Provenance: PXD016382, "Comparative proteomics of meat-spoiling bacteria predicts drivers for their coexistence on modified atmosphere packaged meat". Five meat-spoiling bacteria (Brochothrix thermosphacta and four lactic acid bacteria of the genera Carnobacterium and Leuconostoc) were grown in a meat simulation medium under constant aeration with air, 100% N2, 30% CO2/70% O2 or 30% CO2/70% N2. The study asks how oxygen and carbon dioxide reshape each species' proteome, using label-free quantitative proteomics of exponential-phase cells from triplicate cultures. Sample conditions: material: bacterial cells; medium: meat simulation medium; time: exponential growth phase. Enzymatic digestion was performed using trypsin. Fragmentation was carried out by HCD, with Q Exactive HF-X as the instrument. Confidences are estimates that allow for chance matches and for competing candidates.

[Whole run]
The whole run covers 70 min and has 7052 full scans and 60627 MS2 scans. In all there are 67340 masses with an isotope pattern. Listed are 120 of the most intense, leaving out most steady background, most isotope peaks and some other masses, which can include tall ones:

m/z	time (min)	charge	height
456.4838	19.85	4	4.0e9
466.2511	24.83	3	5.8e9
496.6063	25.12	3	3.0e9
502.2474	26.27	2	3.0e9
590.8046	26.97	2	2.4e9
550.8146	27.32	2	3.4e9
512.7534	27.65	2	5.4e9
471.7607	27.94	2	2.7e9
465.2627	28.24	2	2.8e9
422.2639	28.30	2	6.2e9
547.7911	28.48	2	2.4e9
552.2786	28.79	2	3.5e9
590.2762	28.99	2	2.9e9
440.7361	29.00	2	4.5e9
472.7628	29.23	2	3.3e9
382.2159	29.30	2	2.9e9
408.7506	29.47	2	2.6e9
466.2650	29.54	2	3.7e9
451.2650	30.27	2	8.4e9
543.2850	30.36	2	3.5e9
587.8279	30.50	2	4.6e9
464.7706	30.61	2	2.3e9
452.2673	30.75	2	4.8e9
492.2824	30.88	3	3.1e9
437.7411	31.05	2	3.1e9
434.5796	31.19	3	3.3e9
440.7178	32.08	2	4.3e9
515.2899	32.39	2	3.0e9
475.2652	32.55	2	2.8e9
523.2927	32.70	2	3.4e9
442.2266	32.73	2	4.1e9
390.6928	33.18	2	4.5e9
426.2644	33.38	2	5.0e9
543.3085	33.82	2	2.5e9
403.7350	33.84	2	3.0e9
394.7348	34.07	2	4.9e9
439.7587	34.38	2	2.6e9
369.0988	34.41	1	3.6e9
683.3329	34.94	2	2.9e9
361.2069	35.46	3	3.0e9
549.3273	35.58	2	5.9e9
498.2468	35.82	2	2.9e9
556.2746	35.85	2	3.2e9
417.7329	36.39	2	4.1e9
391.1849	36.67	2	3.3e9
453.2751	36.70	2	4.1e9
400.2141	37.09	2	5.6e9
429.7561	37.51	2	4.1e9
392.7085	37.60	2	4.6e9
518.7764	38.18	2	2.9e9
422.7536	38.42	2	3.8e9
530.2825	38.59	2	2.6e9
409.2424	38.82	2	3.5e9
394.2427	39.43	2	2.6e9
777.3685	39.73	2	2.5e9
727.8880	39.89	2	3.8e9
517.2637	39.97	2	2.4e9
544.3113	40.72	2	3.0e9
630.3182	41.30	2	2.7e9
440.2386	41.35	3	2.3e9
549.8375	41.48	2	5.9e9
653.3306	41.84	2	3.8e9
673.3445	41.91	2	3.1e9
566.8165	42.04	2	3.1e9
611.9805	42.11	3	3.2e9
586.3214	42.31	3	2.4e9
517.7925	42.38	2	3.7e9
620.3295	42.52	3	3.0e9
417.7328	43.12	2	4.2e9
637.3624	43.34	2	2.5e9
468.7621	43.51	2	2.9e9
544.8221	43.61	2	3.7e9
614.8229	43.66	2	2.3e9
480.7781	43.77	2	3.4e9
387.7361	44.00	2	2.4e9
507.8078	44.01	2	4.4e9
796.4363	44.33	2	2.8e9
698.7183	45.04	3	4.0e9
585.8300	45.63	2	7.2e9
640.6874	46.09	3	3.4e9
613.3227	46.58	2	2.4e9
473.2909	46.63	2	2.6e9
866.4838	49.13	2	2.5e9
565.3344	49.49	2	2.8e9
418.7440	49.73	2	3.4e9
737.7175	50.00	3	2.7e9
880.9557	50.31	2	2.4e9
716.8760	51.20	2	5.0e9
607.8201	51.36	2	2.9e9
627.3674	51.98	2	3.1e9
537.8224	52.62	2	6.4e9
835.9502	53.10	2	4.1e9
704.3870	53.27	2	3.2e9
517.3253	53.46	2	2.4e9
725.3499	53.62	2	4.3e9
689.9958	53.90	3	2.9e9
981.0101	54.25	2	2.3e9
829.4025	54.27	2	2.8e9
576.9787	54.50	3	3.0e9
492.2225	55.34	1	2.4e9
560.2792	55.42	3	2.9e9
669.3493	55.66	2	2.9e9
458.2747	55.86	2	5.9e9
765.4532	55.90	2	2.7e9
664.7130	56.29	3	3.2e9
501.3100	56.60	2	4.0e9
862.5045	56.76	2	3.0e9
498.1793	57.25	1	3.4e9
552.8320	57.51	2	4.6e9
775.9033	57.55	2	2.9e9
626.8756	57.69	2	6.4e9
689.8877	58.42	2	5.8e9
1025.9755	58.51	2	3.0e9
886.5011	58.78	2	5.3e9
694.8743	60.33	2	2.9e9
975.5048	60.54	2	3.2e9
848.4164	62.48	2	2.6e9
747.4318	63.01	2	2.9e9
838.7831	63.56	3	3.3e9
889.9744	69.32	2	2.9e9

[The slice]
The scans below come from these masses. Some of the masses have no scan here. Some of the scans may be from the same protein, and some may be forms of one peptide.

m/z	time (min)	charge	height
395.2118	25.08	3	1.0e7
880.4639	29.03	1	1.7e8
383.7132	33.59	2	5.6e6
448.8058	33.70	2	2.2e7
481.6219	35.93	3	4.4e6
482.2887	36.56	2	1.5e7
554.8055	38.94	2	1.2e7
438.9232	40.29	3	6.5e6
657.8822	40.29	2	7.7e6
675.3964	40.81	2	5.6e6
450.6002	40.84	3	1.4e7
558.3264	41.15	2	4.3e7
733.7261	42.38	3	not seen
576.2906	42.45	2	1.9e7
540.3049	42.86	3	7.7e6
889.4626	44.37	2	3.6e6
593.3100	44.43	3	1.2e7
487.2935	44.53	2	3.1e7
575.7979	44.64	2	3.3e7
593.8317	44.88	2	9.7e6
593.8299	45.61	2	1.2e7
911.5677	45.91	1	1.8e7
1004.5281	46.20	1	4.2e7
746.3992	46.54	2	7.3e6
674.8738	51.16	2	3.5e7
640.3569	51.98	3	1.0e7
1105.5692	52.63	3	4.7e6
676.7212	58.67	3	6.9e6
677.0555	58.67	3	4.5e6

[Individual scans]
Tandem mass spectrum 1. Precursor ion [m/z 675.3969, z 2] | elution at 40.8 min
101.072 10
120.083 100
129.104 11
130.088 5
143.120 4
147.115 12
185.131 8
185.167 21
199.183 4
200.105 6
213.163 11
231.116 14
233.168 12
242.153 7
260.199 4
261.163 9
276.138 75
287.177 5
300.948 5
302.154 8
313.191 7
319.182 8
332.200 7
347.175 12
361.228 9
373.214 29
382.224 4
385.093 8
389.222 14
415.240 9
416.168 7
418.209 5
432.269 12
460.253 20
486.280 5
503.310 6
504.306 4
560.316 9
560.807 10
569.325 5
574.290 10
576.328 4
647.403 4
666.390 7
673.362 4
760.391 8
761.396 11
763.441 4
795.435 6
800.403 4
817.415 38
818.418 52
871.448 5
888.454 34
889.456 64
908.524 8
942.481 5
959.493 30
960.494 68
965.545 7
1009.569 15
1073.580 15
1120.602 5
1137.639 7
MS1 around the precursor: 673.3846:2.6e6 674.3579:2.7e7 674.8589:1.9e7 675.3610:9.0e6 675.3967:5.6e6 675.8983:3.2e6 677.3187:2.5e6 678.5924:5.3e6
Identified fragments: 147.12 y1, 260.20 y2, 666.39 y5, 795.44 y6, 908.52 y7, 1009.57 y8, 1137.64 y9, 213.16 b2, 129.10 y1-H2O, 130.09 y1-NH3, 1120.60 y9-NH3, 560.32 y9-H2O++, 560.81 y9-NH3++, 185.17 a2, 101.07 imm(Q)
Potential peptides:
  VLQTLEYDKIK	fairly confident, 90%
From: Endonuclease MutS2 (mutS2, A0AB35FXF8)
Further peaks fit a co-eluting peptide: GAFLAAGSVNSPEK, charge 2, m/z 674.35; its peaks: 276.14 b3, 373.21 y3, 389.22 b4, 574.29 y5, 673.36 y6, 760.39 y7, 817.42 y8, 888.45 y9, 959.49 y10

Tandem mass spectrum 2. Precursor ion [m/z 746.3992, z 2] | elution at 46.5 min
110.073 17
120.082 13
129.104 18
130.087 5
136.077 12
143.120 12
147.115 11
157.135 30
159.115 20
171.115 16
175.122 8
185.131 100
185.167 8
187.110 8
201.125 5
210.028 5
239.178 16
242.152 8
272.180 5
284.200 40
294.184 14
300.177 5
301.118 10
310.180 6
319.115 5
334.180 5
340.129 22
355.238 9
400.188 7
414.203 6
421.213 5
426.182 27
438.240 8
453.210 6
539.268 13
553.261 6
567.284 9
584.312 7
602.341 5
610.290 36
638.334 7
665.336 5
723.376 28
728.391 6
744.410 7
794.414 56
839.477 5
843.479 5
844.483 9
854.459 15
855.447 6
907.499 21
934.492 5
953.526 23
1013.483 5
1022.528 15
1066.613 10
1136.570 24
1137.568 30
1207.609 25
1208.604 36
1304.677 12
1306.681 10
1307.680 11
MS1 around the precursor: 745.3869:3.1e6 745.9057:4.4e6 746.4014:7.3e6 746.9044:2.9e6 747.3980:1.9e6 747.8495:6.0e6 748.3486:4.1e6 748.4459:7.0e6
Identified fragments: 147.12 y1, 310.18 y2, 438.24 y3, 610.29 y5, 723.38 y6, 794.41 y7, 907.50 y8, 1022.53 y9, 1136.57 y10, 1207.61 y11, 1306.68 y12, 185.13 b2, 284.20 b3, 355.24 b4, 584.31 b6, 129.10 y1-H2O, 130.09 y1-NH3, 421.21 y3-NH3, 567.28 b6-NH3, 157.14 a2, 143.12 internal AV-CO, 171.12 internal AV, 242.15 internal AVA, 301.12 internal AND, 400.19 internal VAND, 414.20 internal ANDI, 136.08 imm(Y), 1137.57 y10 isotope, 1208.60 y11 isotope, 1307.68 y12 isotope
Potential peptides:
  IAVANDIALGDQYK as its M+1 isotope	leaning, 80%
  IAVAN(+0.98)DIALGDQYK	doubtful, 5%
The extra dalton could be deamidation or an isotope peak.
From: Endonuclease MutS2 (mutS2, A0AB35FXF8)

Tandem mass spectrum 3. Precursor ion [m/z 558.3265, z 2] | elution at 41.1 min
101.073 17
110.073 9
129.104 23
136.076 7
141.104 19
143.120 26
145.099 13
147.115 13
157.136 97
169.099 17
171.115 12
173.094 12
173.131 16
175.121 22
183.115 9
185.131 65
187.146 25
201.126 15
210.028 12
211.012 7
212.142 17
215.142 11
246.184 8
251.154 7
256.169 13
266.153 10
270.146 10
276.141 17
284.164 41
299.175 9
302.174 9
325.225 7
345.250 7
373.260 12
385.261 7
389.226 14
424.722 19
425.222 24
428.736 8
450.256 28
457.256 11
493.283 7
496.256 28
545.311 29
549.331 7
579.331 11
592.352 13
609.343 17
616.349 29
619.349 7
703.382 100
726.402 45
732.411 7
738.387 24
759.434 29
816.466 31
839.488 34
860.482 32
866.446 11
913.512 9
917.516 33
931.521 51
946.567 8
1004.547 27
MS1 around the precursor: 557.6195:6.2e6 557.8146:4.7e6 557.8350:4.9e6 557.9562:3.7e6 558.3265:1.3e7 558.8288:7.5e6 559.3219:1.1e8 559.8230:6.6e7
Identified fragments: 147.12 y1, 246.18 y2, 345.25 y3, 759.43 y7, 860.48 y8, 931.52 y9, 185.13 b2, 256.17 b3, 129.10 y1-H2O, 913.51 y9-H2O, 457.26 y9-H2O++, 157.14 a2
Potential peptides:
  ALATGDEIVVK	confident, 99%
From: Endonuclease MutS2 (mutS2, A0AB35FXF8)
Further peaks fit a co-eluting peptide: ISTLSAGDVVR, charge 2, m/z 559.32; its peaks: 175.12 y1, 201.13 b2, 302.17 b3, 373.26 y3, 545.31 y5, 616.35 y6, 703.38 y7, 816.47 y8, 917.52 y9, 1004.55 y10

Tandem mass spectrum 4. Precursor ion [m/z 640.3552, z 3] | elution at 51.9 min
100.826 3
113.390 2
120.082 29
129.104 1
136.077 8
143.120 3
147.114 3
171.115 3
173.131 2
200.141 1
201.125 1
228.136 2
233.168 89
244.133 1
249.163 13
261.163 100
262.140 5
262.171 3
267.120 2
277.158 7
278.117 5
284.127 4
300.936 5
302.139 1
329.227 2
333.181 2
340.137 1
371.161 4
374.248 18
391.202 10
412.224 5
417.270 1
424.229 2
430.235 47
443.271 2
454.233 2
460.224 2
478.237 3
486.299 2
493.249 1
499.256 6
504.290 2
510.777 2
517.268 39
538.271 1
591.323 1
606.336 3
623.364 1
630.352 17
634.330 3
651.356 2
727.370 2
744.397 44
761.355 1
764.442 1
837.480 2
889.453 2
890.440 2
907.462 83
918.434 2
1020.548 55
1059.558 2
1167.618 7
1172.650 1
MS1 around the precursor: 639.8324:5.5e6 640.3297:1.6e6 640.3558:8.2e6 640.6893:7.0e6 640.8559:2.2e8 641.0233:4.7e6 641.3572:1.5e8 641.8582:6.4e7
Identified fragments: 147.11 y1, 486.30 y4, 1059.56 y9, 1172.65 y10, 171.12 b2, 129.10 y1-H2O, 143.12 a2, 136.08 imm(Y)
Potential peptides:
  VASLGGYVIATTHYPELK	fairly confident, 90%
From: Endonuclease MutS2 (mutS2, A0AB35FXF8)
Further peaks fit a co-eluting peptide: LFIYNISPADK, charge 2, m/z 640.86; its peaks: 261.16 b2, 333.18 y3, 374.25 b3, 430.24 y4, 517.27 y5, 630.35 y6, 651.36 b5, 744.40 y7, 764.44 b6, 907.46 y8, 1020.55 y9, 1167.62 y10

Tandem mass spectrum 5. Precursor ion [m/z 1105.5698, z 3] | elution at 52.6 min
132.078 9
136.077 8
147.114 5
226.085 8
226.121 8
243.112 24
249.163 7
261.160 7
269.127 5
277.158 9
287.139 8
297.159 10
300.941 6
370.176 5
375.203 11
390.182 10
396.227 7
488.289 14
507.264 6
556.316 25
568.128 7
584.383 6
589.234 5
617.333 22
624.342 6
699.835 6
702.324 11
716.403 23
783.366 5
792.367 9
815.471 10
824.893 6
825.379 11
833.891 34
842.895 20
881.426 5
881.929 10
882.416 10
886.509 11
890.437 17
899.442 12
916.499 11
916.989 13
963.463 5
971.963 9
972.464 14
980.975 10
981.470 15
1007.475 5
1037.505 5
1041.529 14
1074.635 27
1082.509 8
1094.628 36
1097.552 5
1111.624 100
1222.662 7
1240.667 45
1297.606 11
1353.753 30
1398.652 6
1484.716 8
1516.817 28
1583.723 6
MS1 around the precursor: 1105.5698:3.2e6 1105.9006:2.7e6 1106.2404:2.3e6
Identified fragments: 147.11 y1, 261.16 y2, 375.20 y3, 488.29 y4, 617.33 y5, 716.40 y6, 815.47 y7, 886.51 y8, 1111.62 y10, 556.32 y10++, 1240.67 y11, 1353.75 y12, 1516.82 y13, 243.11 b2, 390.18 b3, 1082.51 b10, 1297.61 b12, 1398.65 b13, 699.84 b13++, 792.37 b15++, 842.90 b16++, 899.44 b17++, 980.98 b18++, 1037.51 b19++, 1222.66 y11-H2O, 226.09 b2-NH3, 783.37 b15-H2O++, 833.89 b16-H2O++, 890.44 b17-H2O++, 971.96 b18-H2O++, 972.46 b18-NH3++, 226.12 internal PQ, 249.16 internal LY-CO, 269.13 internal QTG-H2O, 277.16 internal LY, 287.14 internal QTG, 297.16 internal PQA, 396.23 internal PQAV, 624.34 internal PQAVVE, 136.08 imm(Y), 981.47 b18++ isotope
Potential peptides:
  NQFGGVVHDQSQTGQTLYIEPQAVVELNNK as its M+1 isotope	confident, 99%
From: Endonuclease MutS2 (mutS2, A0AB35FXF8)

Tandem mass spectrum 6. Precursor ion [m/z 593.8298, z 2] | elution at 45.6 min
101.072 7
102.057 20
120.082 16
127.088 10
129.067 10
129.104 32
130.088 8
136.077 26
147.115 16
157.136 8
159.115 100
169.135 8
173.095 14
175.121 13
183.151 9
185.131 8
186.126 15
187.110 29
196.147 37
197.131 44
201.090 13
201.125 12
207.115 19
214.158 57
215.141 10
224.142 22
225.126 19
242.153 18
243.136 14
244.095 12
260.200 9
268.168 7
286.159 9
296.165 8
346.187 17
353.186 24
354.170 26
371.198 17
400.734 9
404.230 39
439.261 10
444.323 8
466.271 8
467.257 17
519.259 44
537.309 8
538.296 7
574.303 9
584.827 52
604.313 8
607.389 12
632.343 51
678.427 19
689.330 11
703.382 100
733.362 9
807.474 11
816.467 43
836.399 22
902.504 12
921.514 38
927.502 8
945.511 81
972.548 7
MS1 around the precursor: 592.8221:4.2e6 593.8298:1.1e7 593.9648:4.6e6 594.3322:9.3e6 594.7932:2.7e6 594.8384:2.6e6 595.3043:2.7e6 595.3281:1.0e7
Identified fragments: 175.12 y1, 404.23 y4, 519.26 y5, 632.34 y6, 703.38 y7, 816.47 y8, 945.51 y9, 242.15 b2, 371.20 b3, 927.50 y9-H2O, 224.14 b2-H2O, 225.13 b2-NH3, 353.19 b3-H2O, 354.17 b3-NH3, 466.27 b4-H2O, 467.26 b4-NH3, 537.31 b5-H2O, 538.30 b5-NH3, 101.07 a1, 214.16 a2, 584.83 p-H2O++, 157.14 internal IA-CO, 173.10 internal AT, 185.13 internal IA, 215.14 internal IE-CO, 243.14 internal IE, 102.06 imm(E)
Potential peptides:
  QIEIAIDATGR	fairly confident, 90%
From: Endonuclease MutS2 (mutS2, A0AB35FXF8)
Further peaks fit a co-eluting peptide: EAIEEAATKFDIDGNR, charge 3, m/z 593.63; its peaks: 201.09 b2, 346.19 y3, 574.30 y5, 689.33 y6, 836.40 y7

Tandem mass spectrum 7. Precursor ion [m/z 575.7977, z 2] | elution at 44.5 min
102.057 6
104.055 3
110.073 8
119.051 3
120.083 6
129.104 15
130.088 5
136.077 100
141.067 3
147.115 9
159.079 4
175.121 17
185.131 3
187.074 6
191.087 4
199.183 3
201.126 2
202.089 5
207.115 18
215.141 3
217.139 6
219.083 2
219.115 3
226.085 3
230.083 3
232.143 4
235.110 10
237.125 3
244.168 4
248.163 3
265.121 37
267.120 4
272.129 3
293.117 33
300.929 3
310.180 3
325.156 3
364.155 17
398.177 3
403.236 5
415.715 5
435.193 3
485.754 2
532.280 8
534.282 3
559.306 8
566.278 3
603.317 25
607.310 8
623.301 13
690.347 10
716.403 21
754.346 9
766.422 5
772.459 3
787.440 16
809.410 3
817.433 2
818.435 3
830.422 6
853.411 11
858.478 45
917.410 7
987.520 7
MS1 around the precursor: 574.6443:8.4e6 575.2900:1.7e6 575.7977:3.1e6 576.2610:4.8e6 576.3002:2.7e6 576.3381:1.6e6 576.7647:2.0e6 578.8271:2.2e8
Identified fragments: 175.12 y1, 403.24 y3, 532.28 y4, 603.32 y5, 716.40 y6, 787.44 y7, 858.48 y8, 987.52 y9, 293.12 b2, 364.16 b3, 435.19 b4, 485.75 y9-NH3++, 265.12 a2, 185.13 internal AL, 272.13 internal EAA, 102.06 imm(E), 136.08 imm(Y)
Potential peptides:
  YEAALAELDR	confident, 99%
From: Endonuclease MutS2 (mutS2, A0AB35FXF8)

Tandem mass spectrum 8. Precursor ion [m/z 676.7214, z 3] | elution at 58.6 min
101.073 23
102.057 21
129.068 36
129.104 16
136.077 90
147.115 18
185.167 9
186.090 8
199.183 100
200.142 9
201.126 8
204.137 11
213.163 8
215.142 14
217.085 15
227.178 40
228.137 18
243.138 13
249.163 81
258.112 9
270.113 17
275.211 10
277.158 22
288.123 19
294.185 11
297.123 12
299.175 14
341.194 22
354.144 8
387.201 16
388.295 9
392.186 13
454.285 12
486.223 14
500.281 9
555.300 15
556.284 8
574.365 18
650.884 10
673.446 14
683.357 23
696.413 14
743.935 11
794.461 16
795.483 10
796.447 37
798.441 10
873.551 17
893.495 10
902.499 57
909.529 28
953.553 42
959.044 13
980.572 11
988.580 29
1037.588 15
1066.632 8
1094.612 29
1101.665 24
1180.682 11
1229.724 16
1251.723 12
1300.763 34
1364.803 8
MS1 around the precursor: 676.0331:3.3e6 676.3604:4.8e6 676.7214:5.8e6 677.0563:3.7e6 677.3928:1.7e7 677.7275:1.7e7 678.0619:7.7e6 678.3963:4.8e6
Identified fragments: 147.12 y1, 204.14 y2, 341.19 y3, 454.29 y4, 696.41 y6, 795.48 y7, 953.55 y9, 1066.63 y10, 1180.68 y11, 1251.72 y12, 1364.80 y13, 277.16 b2, 392.19 b3, 129.10 y1-H2O, 249.16 a2, 270.11 internal DTA-H2O, 288.12 internal DTA, 299.18 internal LAN, 102.06 imm(E), 136.08 imm(Y)
Potential peptides:
  YLDTAVLANLGTVEIIHGK as its M+1 isotope	confident, 99%
From: Endonuclease MutS2 (mutS2, A0AB35FXF8)

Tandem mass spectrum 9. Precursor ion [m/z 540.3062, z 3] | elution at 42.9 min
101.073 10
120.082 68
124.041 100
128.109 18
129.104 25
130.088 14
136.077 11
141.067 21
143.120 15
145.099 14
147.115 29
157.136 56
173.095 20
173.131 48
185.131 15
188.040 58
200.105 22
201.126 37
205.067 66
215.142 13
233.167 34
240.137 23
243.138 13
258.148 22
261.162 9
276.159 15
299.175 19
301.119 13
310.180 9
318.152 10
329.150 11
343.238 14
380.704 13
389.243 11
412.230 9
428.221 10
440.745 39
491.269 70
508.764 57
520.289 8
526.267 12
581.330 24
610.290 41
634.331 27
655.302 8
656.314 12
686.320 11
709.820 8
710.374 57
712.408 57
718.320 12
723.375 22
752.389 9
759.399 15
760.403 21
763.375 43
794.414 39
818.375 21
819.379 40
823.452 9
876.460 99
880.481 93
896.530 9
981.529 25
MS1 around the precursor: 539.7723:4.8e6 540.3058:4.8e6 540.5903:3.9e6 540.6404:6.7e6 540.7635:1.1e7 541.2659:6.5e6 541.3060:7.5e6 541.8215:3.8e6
Identified fragments: 147.12 y1, 310.18 y2, 610.29 y5, 723.38 y6, 794.41 y7, 712.41 b7, 896.53 b9, 129.10 y1-H2O, 130.09 y1-NH3, 233.17 b5-H2O++, 101.07 imm(Q), 136.08 imm(Y)
Potential peptides:
  KIAVANDIALGDQYK	fairly confident, 90%
From: Endonuclease MutS2 (mutS2, A0AB35FXF8)
Further peaks fit a co-eluting peptide: GM(+15.99)LENMLEK, charge 2, m/z 540.76; its peaks: 205.07 b2, 276.16 y2, 318.15 b3, 389.24 y3, 520.29 y4, 634.33 y5, 763.38 y6, 876.46 y7

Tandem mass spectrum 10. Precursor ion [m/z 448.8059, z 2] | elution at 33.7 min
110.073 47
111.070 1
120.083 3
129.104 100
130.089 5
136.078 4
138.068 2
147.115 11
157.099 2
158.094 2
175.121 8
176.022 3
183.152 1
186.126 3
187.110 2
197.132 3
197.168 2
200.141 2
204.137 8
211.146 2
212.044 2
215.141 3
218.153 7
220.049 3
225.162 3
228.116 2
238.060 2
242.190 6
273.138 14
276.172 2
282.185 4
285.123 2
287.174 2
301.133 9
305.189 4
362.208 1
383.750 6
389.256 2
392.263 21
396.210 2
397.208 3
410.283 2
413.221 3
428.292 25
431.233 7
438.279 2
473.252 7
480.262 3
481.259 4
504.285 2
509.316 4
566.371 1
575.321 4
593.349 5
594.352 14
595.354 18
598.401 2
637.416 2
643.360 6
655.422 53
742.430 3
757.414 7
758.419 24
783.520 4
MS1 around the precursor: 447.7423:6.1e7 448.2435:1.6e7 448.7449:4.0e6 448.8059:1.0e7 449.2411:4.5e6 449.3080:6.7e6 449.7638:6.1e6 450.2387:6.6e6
Identified fragments: 147.12 y1, 218.15 y2, 428.29 y4, 598.40 y6, 655.42 y7, 783.52 y8, 392.26 y8++, 242.19 b2, 566.37 b6, 129.10 y1-H2O, 130.09 y1-NH3, 200.14 y2-H2O, 410.28 y4-H2O, 383.75 y8-NH3++, 225.16 b2-NH3, 282.19 b3-NH3
Potential peptides:
  LKGGIPLAK	confident, 99%
From: Endonuclease MutS2 (mutS2, A0AB35FXF8)

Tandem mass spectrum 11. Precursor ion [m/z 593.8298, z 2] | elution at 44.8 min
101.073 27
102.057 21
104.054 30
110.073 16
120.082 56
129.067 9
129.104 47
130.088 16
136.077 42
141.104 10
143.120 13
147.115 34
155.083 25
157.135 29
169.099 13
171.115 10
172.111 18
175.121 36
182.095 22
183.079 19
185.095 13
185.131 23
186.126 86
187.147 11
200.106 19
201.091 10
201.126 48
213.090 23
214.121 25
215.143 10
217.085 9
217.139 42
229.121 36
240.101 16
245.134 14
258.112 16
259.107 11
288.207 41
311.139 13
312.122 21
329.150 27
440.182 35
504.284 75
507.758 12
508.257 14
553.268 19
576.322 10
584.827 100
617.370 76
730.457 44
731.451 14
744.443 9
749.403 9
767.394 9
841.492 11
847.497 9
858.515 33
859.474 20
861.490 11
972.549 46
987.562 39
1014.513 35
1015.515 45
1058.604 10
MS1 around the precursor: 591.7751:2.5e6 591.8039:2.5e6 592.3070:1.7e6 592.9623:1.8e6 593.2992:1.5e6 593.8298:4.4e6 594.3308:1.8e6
Identified fragments: 175.12 y1, 288.21 y2, 504.28 y4, 617.37 y5, 730.46 y6, 858.52 y7, 987.56 y8, 1058.60 y9, 200.11 b2, 329.15 b3, 841.49 y7-NH3, 182.10 b2-H2O, 183.08 b2-NH3, 311.14 b3-H2O, 312.12 b3-NH3, 440.18 b4-NH3, 553.27 b5-NH3, 101.07 a1, 172.11 a2, 584.83 p-H2O++, 201.09 internal AE, 201.13 internal IS, 217.09 internal SE, 240.10 internal EQ-H2O, 258.11 internal EQ, 102.06 imm(E)
Potential peptides:
  QAEQLISEIR	fairly confident, 90%
From: Endonuclease MutS2 (mutS2, A0AB35FXF8)

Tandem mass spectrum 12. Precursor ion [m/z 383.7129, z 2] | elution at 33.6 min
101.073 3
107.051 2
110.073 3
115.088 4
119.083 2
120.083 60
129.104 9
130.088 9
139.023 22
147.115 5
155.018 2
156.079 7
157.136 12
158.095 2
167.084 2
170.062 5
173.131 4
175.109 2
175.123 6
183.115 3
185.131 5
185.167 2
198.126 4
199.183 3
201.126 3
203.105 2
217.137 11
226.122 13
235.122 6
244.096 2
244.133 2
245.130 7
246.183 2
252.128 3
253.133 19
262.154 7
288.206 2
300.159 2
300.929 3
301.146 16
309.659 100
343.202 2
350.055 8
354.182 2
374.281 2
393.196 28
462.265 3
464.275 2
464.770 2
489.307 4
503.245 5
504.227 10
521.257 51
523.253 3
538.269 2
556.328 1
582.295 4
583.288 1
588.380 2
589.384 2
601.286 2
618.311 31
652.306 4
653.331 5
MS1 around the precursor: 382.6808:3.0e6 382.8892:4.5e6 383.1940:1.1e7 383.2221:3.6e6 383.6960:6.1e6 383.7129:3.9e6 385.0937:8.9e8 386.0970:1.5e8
Identified fragments: 156.08 y1, 253.13 y2, 354.18 y3, 582.30 y5, 653.33 y6, 185.13 b2, 300.16 b3, 235.12 y2-H2O, 157.14 a2, 110.07 imm(H)
Potential peptides:
  LADITPH	leaning, 80%
From: Endonuclease MutS2 (mutS2, A0AB35FXF8), if the peptide is right

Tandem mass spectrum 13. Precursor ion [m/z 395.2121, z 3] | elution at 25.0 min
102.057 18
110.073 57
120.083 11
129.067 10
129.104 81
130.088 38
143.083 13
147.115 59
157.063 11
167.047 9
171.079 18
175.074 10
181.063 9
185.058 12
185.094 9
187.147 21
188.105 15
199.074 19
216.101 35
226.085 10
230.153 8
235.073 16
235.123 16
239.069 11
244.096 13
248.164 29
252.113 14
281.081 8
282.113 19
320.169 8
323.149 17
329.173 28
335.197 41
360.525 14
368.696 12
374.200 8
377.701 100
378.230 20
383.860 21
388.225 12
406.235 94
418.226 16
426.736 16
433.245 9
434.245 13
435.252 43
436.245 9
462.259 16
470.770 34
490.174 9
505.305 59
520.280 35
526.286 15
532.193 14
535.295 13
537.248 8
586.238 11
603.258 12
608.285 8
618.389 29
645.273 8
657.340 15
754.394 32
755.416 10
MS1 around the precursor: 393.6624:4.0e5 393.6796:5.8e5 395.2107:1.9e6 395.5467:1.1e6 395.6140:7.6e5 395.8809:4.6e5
Identified fragments: 147.12 y1, 248.16 y2, 335.20 y3, 406.24 y4, 505.31 y5, 618.39 y6, 378.23 y7++, 435.25 y8++, 470.77 y9++, 535.30 y10++, 244.10 b2, 129.10 y1-H2O, 130.09 y1-NH3, 230.15 y2-H2O, 388.23 y4-H2O, 426.74 y8-NH3++, 462.26 y9-NH3++, 526.29 y10-H2O++, 226.09 b2-H2O, 216.10 a2, 252.11 internal NH, 323.15 internal ANH, 102.06 imm(E), 110.07 imm(H)
Potential peptides:
  NEANHIVASTK	confident, 99%
From: Endonuclease MutS2 (mutS2, A0AB35FXF8)

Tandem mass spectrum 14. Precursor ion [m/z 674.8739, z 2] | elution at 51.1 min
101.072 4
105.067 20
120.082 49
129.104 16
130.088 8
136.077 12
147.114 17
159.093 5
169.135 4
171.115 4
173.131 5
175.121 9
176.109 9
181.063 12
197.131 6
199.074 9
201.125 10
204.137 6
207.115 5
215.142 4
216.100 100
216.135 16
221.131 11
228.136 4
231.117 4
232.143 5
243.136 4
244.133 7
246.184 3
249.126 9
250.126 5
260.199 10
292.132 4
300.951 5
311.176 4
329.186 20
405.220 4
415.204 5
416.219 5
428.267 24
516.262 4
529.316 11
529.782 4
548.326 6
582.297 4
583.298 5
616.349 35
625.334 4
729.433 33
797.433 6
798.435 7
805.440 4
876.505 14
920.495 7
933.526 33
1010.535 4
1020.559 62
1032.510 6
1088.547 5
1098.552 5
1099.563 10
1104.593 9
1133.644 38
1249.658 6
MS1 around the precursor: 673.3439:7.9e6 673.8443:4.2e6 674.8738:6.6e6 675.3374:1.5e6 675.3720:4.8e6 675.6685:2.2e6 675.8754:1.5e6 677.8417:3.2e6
Identified fragments: 175.12 y1, 232.14 y2, 428.27 y4, 529.32 y5, 616.35 y6, 729.43 y7, 876.51 y8, 933.53 y9, 1020.56 y10, 1133.64 y11, 216.10 b2, 329.19 b3, 416.22 b4, 199.07 b2-NH3, 311.18 b3-H2O, 169.14 internal PV-CO, 173.13 internal LS-CO, 197.13 internal PV, 201.13 internal LS, 292.13 internal SGF, 405.22 internal LSGF, 101.07 imm(Q), 120.08 imm(F)
Potential peptides:
  SQLSGFLSTPVGR	confident, 99%
From: Endonuclease MutS2 (mutS2, A0AB35FXF8)

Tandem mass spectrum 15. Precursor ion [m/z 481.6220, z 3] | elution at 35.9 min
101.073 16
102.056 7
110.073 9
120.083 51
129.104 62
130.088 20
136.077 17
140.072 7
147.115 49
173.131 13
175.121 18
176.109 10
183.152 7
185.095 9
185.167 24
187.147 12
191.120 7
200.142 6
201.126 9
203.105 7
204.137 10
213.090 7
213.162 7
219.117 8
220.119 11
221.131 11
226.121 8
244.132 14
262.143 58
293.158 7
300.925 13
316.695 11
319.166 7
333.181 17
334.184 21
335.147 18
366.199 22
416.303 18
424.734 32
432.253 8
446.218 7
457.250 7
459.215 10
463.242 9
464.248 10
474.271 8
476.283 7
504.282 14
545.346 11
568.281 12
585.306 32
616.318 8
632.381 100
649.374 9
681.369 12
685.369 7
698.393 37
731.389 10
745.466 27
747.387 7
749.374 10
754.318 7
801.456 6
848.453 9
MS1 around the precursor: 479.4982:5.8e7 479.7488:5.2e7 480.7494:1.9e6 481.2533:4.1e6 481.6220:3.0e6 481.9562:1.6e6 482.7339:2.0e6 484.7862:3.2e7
Identified fragments: 147.12 y1, 416.30 y3, 545.35 y4, 632.38 y5, 316.70 y5++, 745.47 y6, 457.25 b4, 585.31 b5, 293.16 b5++, 698.39 b6, 129.10 y1-H2O, 130.09 y1-NH3, 200.14 y3-NH3++, 649.37 y11-NH3++, 120.08 b2-H2O++, 220.12 b4-H2O++, 568.28 b5-NH3, 681.37 b6-NH3, 101.07 imm(Q), 102.06 imm(E)
Potential peptides:
  KQAEQLISEIRK	confident, 98%
From: Endonuclease MutS2 (mutS2, A0AB35FXF8)

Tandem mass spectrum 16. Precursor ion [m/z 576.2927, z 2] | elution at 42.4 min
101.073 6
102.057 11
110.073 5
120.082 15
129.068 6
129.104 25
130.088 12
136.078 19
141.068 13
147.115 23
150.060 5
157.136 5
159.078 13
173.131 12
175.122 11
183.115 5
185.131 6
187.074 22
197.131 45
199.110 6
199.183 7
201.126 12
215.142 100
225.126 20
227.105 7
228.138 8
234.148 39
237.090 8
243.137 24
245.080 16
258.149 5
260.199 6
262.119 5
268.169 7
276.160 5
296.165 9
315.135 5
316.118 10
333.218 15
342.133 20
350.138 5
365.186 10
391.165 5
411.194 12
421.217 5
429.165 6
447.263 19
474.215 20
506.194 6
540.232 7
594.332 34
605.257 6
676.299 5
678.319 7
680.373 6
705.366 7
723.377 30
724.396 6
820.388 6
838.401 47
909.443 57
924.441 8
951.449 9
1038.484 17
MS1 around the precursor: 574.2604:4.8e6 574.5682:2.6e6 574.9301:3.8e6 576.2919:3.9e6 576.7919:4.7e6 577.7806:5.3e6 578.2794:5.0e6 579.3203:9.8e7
Identified fragments: 147.12 y1, 260.20 y2, 680.37 y6, 924.44 y8, 1038.48 y9, 228.14 b2, 129.10 y1-H2O, 130.09 y1-NH3, 296.17 y5-H2O++, 102.06 imm(E), 120.08 imm(F)
Potential peptides:
  INDEASFDLK	fairly confident, 90%
From: Endonuclease MutS2 (mutS2, A0AB35FXF8)

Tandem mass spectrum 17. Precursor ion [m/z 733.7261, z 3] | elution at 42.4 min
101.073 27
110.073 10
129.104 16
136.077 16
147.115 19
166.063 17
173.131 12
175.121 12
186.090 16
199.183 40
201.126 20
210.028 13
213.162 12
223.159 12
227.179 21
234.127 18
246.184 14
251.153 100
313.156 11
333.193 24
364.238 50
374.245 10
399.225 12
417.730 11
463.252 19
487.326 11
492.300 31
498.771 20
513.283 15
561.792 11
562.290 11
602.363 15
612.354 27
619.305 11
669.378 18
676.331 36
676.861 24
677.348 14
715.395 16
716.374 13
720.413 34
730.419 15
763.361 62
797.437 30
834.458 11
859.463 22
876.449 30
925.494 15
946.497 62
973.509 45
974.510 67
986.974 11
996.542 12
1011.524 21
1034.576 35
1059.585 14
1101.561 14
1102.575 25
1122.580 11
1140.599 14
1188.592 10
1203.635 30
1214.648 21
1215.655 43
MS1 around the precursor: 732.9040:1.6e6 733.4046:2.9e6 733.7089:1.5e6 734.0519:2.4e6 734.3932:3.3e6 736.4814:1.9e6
Identified fragments: 147.12 y1, 246.18 y2, 374.25 y3, 487.33 y4, 602.36 y5, 730.42 y6, 859.46 y7, 946.50 y8, 1059.59 y9, 1203.64 y11, 513.28 b4, 612.35 b5, 669.38 b6, 797.44 b7, 399.23 b7++, 925.49 b8, 463.25 b8++, 996.54 b9, 498.77 b9++, 1140.60 b11, 129.10 y1-H2O, 1122.58 b11-H2O, 561.79 b11-H2O++, 562.29 b11-NH3++, 101.07 imm(Q)
Potential peptides:
  ERLNVGQQAGSLSEQDLQVK	confident, 99%
From: Endonuclease MutS2 (mutS2, A0AB35FXF8)
Further peaks fit a co-eluting peptide: LHLQPSEVIDGTR, charge 2, m/z 732.90; its peaks: 175.12 y1, 251.15 b2, 333.19 y3, 364.24 b3, 492.30 b4, 876.45 y8, 973.51 y9, 1101.56 y10, 1214.65 y11

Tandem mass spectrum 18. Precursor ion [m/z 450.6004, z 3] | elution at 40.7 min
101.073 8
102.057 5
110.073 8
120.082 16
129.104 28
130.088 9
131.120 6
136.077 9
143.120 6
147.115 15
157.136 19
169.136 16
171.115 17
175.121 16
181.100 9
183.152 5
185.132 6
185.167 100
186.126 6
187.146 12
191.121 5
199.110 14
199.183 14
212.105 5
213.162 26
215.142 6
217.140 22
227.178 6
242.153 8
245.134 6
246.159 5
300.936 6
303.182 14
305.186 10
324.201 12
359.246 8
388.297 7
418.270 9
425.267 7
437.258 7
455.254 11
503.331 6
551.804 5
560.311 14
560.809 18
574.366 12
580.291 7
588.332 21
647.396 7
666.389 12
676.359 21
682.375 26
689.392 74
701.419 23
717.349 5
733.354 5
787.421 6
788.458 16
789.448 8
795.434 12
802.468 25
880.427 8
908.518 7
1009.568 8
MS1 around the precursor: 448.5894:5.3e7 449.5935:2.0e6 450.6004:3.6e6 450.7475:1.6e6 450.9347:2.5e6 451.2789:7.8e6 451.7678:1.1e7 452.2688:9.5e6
The same neutral mass as scan 1, at another charge and at about the same time. The peaks in common include scan 1's b2, y1, y5, y6, y7 and y8.
Identified fragments: 147.12 y1, 388.30 y3, 666.39 y5, 795.43 y6, 908.52 y7, 1009.57 y8, 213.16 b2, 129.10 y1-H2O, 130.09 y1-NH3, 560.31 y9-H2O++, 560.81 y9-NH3++, 185.17 a2, 101.07 imm(Q), 102.06 imm(E), 136.08 imm(Y)
Potential peptides:
  VLQTLEYDKIK	confident, 99%
From: Endonuclease MutS2 (mutS2, A0AB35FXF8)

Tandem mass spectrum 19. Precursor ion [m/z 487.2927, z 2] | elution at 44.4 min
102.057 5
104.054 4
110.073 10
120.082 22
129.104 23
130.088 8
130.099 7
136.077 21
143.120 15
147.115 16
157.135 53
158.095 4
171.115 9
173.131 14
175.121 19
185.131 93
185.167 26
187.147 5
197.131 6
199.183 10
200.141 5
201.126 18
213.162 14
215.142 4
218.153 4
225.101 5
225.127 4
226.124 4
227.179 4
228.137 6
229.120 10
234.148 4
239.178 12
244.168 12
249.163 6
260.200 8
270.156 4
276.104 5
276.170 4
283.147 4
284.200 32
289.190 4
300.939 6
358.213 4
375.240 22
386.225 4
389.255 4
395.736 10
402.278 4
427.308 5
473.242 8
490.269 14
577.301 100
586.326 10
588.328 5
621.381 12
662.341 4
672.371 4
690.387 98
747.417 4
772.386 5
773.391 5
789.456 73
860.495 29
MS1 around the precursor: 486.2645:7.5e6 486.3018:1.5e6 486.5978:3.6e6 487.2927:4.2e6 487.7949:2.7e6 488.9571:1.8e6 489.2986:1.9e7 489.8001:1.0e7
Identified fragments: 175.12 y1, 276.17 y2, 375.24 y3, 490.27 y4, 577.30 y5, 690.39 y6, 789.46 y7, 860.50 y8, 185.13 b2, 284.20 b3, 158.10 y1-NH3, 358.21 y3-NH3, 473.24 y4-NH3, 672.37 y6-H2O, 386.23 y7-H2O++, 157.14 a2, 143.12 internal AV-CO, 171.12 internal AV, 173.13 internal LS-CO, 185.17 internal VL-CO, 201.13 internal LS, 213.16 internal VL
Potential peptides:
  LAVLSDVTR	confident, 99%
From: Endonuclease MutS2 (mutS2, A0AB35FXF8)

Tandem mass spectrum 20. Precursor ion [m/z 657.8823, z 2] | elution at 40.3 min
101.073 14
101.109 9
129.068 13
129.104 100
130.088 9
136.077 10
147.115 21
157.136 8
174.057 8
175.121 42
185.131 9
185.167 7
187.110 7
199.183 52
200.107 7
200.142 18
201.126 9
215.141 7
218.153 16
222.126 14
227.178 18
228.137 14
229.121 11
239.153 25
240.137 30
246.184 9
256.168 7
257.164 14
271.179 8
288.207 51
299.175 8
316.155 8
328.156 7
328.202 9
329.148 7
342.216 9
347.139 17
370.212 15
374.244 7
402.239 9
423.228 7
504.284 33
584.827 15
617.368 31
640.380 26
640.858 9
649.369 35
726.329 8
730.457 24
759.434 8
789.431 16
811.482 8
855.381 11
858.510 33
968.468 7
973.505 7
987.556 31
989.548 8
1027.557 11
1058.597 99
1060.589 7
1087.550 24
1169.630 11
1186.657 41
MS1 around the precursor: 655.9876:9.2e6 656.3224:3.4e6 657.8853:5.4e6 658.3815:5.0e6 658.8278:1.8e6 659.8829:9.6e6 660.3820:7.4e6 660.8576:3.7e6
Relative to scan 15, this peptide measures about 128.09 Da lighter. Moved by the same mass: scan 15's y3 to 288.21 (y2 here), y5 to 504.28 (y4 here), y6 to 617.37 (y5 here).
Identified fragments: 175.12 y1, 288.21 y2, 504.28 y4, 617.37 y5, 730.46 y6, 858.51 y7, 987.56 y8, 1058.60 y9, 1186.66 y10, 257.16 b2, 328.20 b3, 811.48 b7, 1027.56 b9, 271.18 y2-NH3, 1169.63 y10-NH3, 584.83 y10-H2O++, 239.15 b2-H2O, 240.14 b2-NH3, 101.11 a1, 649.37 p-NH3++, 199.18 internal LI-CO, 200.11 internal QA, 201.13 internal IS, 227.18 internal LI, 329.15 internal QAE, 101.07 imm(Q)
Potential peptides:
  KQAEQLISEIR	confident, 99%
From: Endonuclease MutS2 (mutS2, A0AB35FXF8)

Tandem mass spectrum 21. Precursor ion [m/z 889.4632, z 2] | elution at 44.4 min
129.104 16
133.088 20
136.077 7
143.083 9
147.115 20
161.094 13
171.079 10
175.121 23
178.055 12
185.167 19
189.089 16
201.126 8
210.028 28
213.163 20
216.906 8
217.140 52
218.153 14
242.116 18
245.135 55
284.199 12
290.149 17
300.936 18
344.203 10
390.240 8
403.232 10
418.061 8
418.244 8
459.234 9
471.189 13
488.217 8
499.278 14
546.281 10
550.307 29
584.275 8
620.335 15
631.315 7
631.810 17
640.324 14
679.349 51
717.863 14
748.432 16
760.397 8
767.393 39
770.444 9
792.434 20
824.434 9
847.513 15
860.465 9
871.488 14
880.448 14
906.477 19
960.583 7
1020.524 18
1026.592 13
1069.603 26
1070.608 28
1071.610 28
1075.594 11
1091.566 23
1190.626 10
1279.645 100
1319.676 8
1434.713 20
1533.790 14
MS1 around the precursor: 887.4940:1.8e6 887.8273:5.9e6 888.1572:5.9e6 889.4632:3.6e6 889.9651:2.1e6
Identified fragments: 147.12 y1, 218.15 y2, 390.24 y4, 620.34 y6, 748.43 y7, 847.51 y8, 960.58 y9, 1075.59 y10, 1190.63 y11, 1319.68 y12, 1434.71 y13, 717.86 y13++, 1533.79 y14, 767.39 y14++, 245.14 b2, 344.20 b3, 459.23 b4, 129.10 y1-H2O, 201.13 y2-NH3, 217.14 a2, 880.45 p-H2O++
Potential peptides:
  MLVDEDDIVKTEATAK	confident, 99%
From: Endonuclease MutS2 (mutS2, A0AB35FXF8)

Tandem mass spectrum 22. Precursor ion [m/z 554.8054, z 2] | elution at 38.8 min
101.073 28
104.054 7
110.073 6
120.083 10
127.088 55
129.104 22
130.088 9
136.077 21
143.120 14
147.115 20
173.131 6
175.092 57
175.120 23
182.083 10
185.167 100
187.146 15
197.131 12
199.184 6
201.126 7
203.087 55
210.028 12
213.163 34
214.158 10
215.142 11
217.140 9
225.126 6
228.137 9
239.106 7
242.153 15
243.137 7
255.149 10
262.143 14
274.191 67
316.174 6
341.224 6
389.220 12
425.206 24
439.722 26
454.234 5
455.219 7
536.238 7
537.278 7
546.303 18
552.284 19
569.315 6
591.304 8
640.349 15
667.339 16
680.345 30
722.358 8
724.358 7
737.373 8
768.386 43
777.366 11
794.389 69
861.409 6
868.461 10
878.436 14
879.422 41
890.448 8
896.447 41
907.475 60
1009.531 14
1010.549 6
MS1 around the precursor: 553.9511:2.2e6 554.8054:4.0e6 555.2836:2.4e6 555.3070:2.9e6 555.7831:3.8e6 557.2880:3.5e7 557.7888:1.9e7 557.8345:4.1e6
Relative to scan 1, this peptide measures about 241.18 Da lighter. Shared peaks include scan 1's b2 and y1. Moved by the same mass: that scan's y5 to 425.21 (y3 here), y7 to 667.34 (y5 here), y8 to 768.39 (y6 here), y9 to 896.45 (y7 here).
Identified fragments: 147.12 y1, 262.14 y2, 425.21 y3, 667.34 y5, 768.39 y6, 896.45 y7, 1009.53 y8, 213.16 b2, 341.22 b3, 129.10 y1-H2O, 130.09 y1-NH3, 536.24 y4-H2O, 878.44 y7-H2O, 879.42 y7-NH3, 439.72 y7-H2O++, 185.17 a2, 101.07 imm(Q), 136.08 imm(Y)
Potential peptides:
  VLQTLEYDK	confident, 99%
From: Endonuclease MutS2 (mutS2, A0AB35FXF8)

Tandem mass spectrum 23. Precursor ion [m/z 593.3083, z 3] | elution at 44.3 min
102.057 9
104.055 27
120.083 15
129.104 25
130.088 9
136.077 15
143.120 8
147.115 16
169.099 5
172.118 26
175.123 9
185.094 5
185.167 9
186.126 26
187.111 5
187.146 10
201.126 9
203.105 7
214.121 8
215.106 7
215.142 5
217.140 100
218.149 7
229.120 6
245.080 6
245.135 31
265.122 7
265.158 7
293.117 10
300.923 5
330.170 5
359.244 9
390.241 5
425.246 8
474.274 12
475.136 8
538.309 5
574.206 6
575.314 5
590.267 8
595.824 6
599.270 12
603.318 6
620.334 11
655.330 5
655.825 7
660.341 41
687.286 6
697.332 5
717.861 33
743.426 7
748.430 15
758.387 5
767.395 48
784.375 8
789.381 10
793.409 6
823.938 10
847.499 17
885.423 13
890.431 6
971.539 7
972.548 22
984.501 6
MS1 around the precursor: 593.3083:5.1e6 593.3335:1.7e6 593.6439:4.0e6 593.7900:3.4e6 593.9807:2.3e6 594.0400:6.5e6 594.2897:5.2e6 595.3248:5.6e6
The same neutral mass as scan 21, at another charge and at about the same time. Shared peaks include scan 21's b2, y1, y4, y6, y7, y8, y13++ and y14++.
Identified fragments: 147.12 y1, 390.24 y4, 620.33 y6, 748.43 y7, 847.50 y8, 538.31 y10++, 595.82 y11++, 660.34 y12++, 717.86 y13++, 767.40 y14++, 823.94 y15++, 245.14 b2, 129.10 y1-H2O, 130.09 y1-NH3, 201.13 y2-NH3, 187.11 y4-NH3++, 758.39 y14-H2O++, 217.14 a2, 215.11 internal VD, 229.12 internal DI, 245.08 internal DE, 475.14 internal DEDD, 102.06 imm(E), 104.06 imm(M)
Potential peptides:
  MLVDEDDIVKTEATAK	confident, 99%
From: Endonuclease MutS2 (mutS2, A0AB35FXF8)

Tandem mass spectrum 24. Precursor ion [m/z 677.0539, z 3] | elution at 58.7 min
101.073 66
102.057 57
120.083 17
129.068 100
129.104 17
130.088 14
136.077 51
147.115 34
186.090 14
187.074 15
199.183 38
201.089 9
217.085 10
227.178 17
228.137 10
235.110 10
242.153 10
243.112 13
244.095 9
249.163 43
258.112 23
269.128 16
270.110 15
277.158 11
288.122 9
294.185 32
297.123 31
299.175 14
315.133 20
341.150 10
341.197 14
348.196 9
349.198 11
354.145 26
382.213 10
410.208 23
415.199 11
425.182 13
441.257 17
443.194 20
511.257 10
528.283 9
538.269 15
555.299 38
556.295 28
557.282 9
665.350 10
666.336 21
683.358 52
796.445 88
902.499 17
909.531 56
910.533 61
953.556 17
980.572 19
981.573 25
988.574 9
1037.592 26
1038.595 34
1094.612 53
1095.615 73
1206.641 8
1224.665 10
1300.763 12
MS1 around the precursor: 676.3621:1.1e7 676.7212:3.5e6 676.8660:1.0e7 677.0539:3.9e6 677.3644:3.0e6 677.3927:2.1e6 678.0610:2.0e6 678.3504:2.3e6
Identified fragments: no assignments
Potential peptides: none found

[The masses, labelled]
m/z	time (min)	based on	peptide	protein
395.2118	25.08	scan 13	NEANHIVASTK	mutS2
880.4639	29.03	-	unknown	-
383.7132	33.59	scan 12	LADITPH (uncertain)	mutS2, if the peptide is right
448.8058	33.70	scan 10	LKGGIPLAK	mutS2
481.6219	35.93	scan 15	KQAEQLISEIRK	mutS2
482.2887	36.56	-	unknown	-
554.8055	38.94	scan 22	VLQTLEYDK	mutS2
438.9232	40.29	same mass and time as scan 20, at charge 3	KQAEQLISEIR	mutS2
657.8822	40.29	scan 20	KQAEQLISEIR	mutS2
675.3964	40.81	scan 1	VLQTLEYDKIK	mutS2
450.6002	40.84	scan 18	VLQTLEYDKIK	mutS2
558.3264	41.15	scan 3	ALATGDEIVVK	mutS2
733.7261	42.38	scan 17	ERLNVGQQAGSLSEQDLQVK	mutS2
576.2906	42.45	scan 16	INDEASFDLK	mutS2
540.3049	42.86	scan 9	KIAVANDIALGDQYK	mutS2
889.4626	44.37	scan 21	MLVDEDDIVKTEATAK	mutS2
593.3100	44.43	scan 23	MLVDEDDIVKTEATAK	mutS2
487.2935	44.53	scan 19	LAVLSDVTR	mutS2
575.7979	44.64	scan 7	YEAALAELDR	mutS2
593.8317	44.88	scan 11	QAEQLISEIR	mutS2
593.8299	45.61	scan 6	QIEIAIDATGR	mutS2
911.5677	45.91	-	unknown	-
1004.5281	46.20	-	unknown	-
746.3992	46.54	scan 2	IAVANDIALGDQYK as its M+1 isotope (uncertain)	mutS2
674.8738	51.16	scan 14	SQLSGFLSTPVGR	mutS2
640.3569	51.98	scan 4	VASLGGYVIATTHYPELK	mutS2
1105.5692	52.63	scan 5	NQFGGVVHDQSQTGQTLYIEPQAVVELNNK as its M+1 isotope	mutS2
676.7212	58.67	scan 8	YLDTAVLANLGTVEIIHGK as its M+1 isotope	mutS2
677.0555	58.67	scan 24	unknown	-

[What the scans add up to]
- Scans 1, 2, 3, 4, 5, 6, 7, 8, 9, 10, 11, 13, 14, 15, 16, 17, 18, 19, 20, 21, 22 and 23: 20 peptides of Endonuclease MutS2 (mutS2, A0AB35FXF8). These scans cover residues 5-28, 59-67, 128-157, 208-237, 316-330, 438-455, 575-617, 644-654, 680-695 and 733-761 of its 801 residues. Scan 12 may belong here too.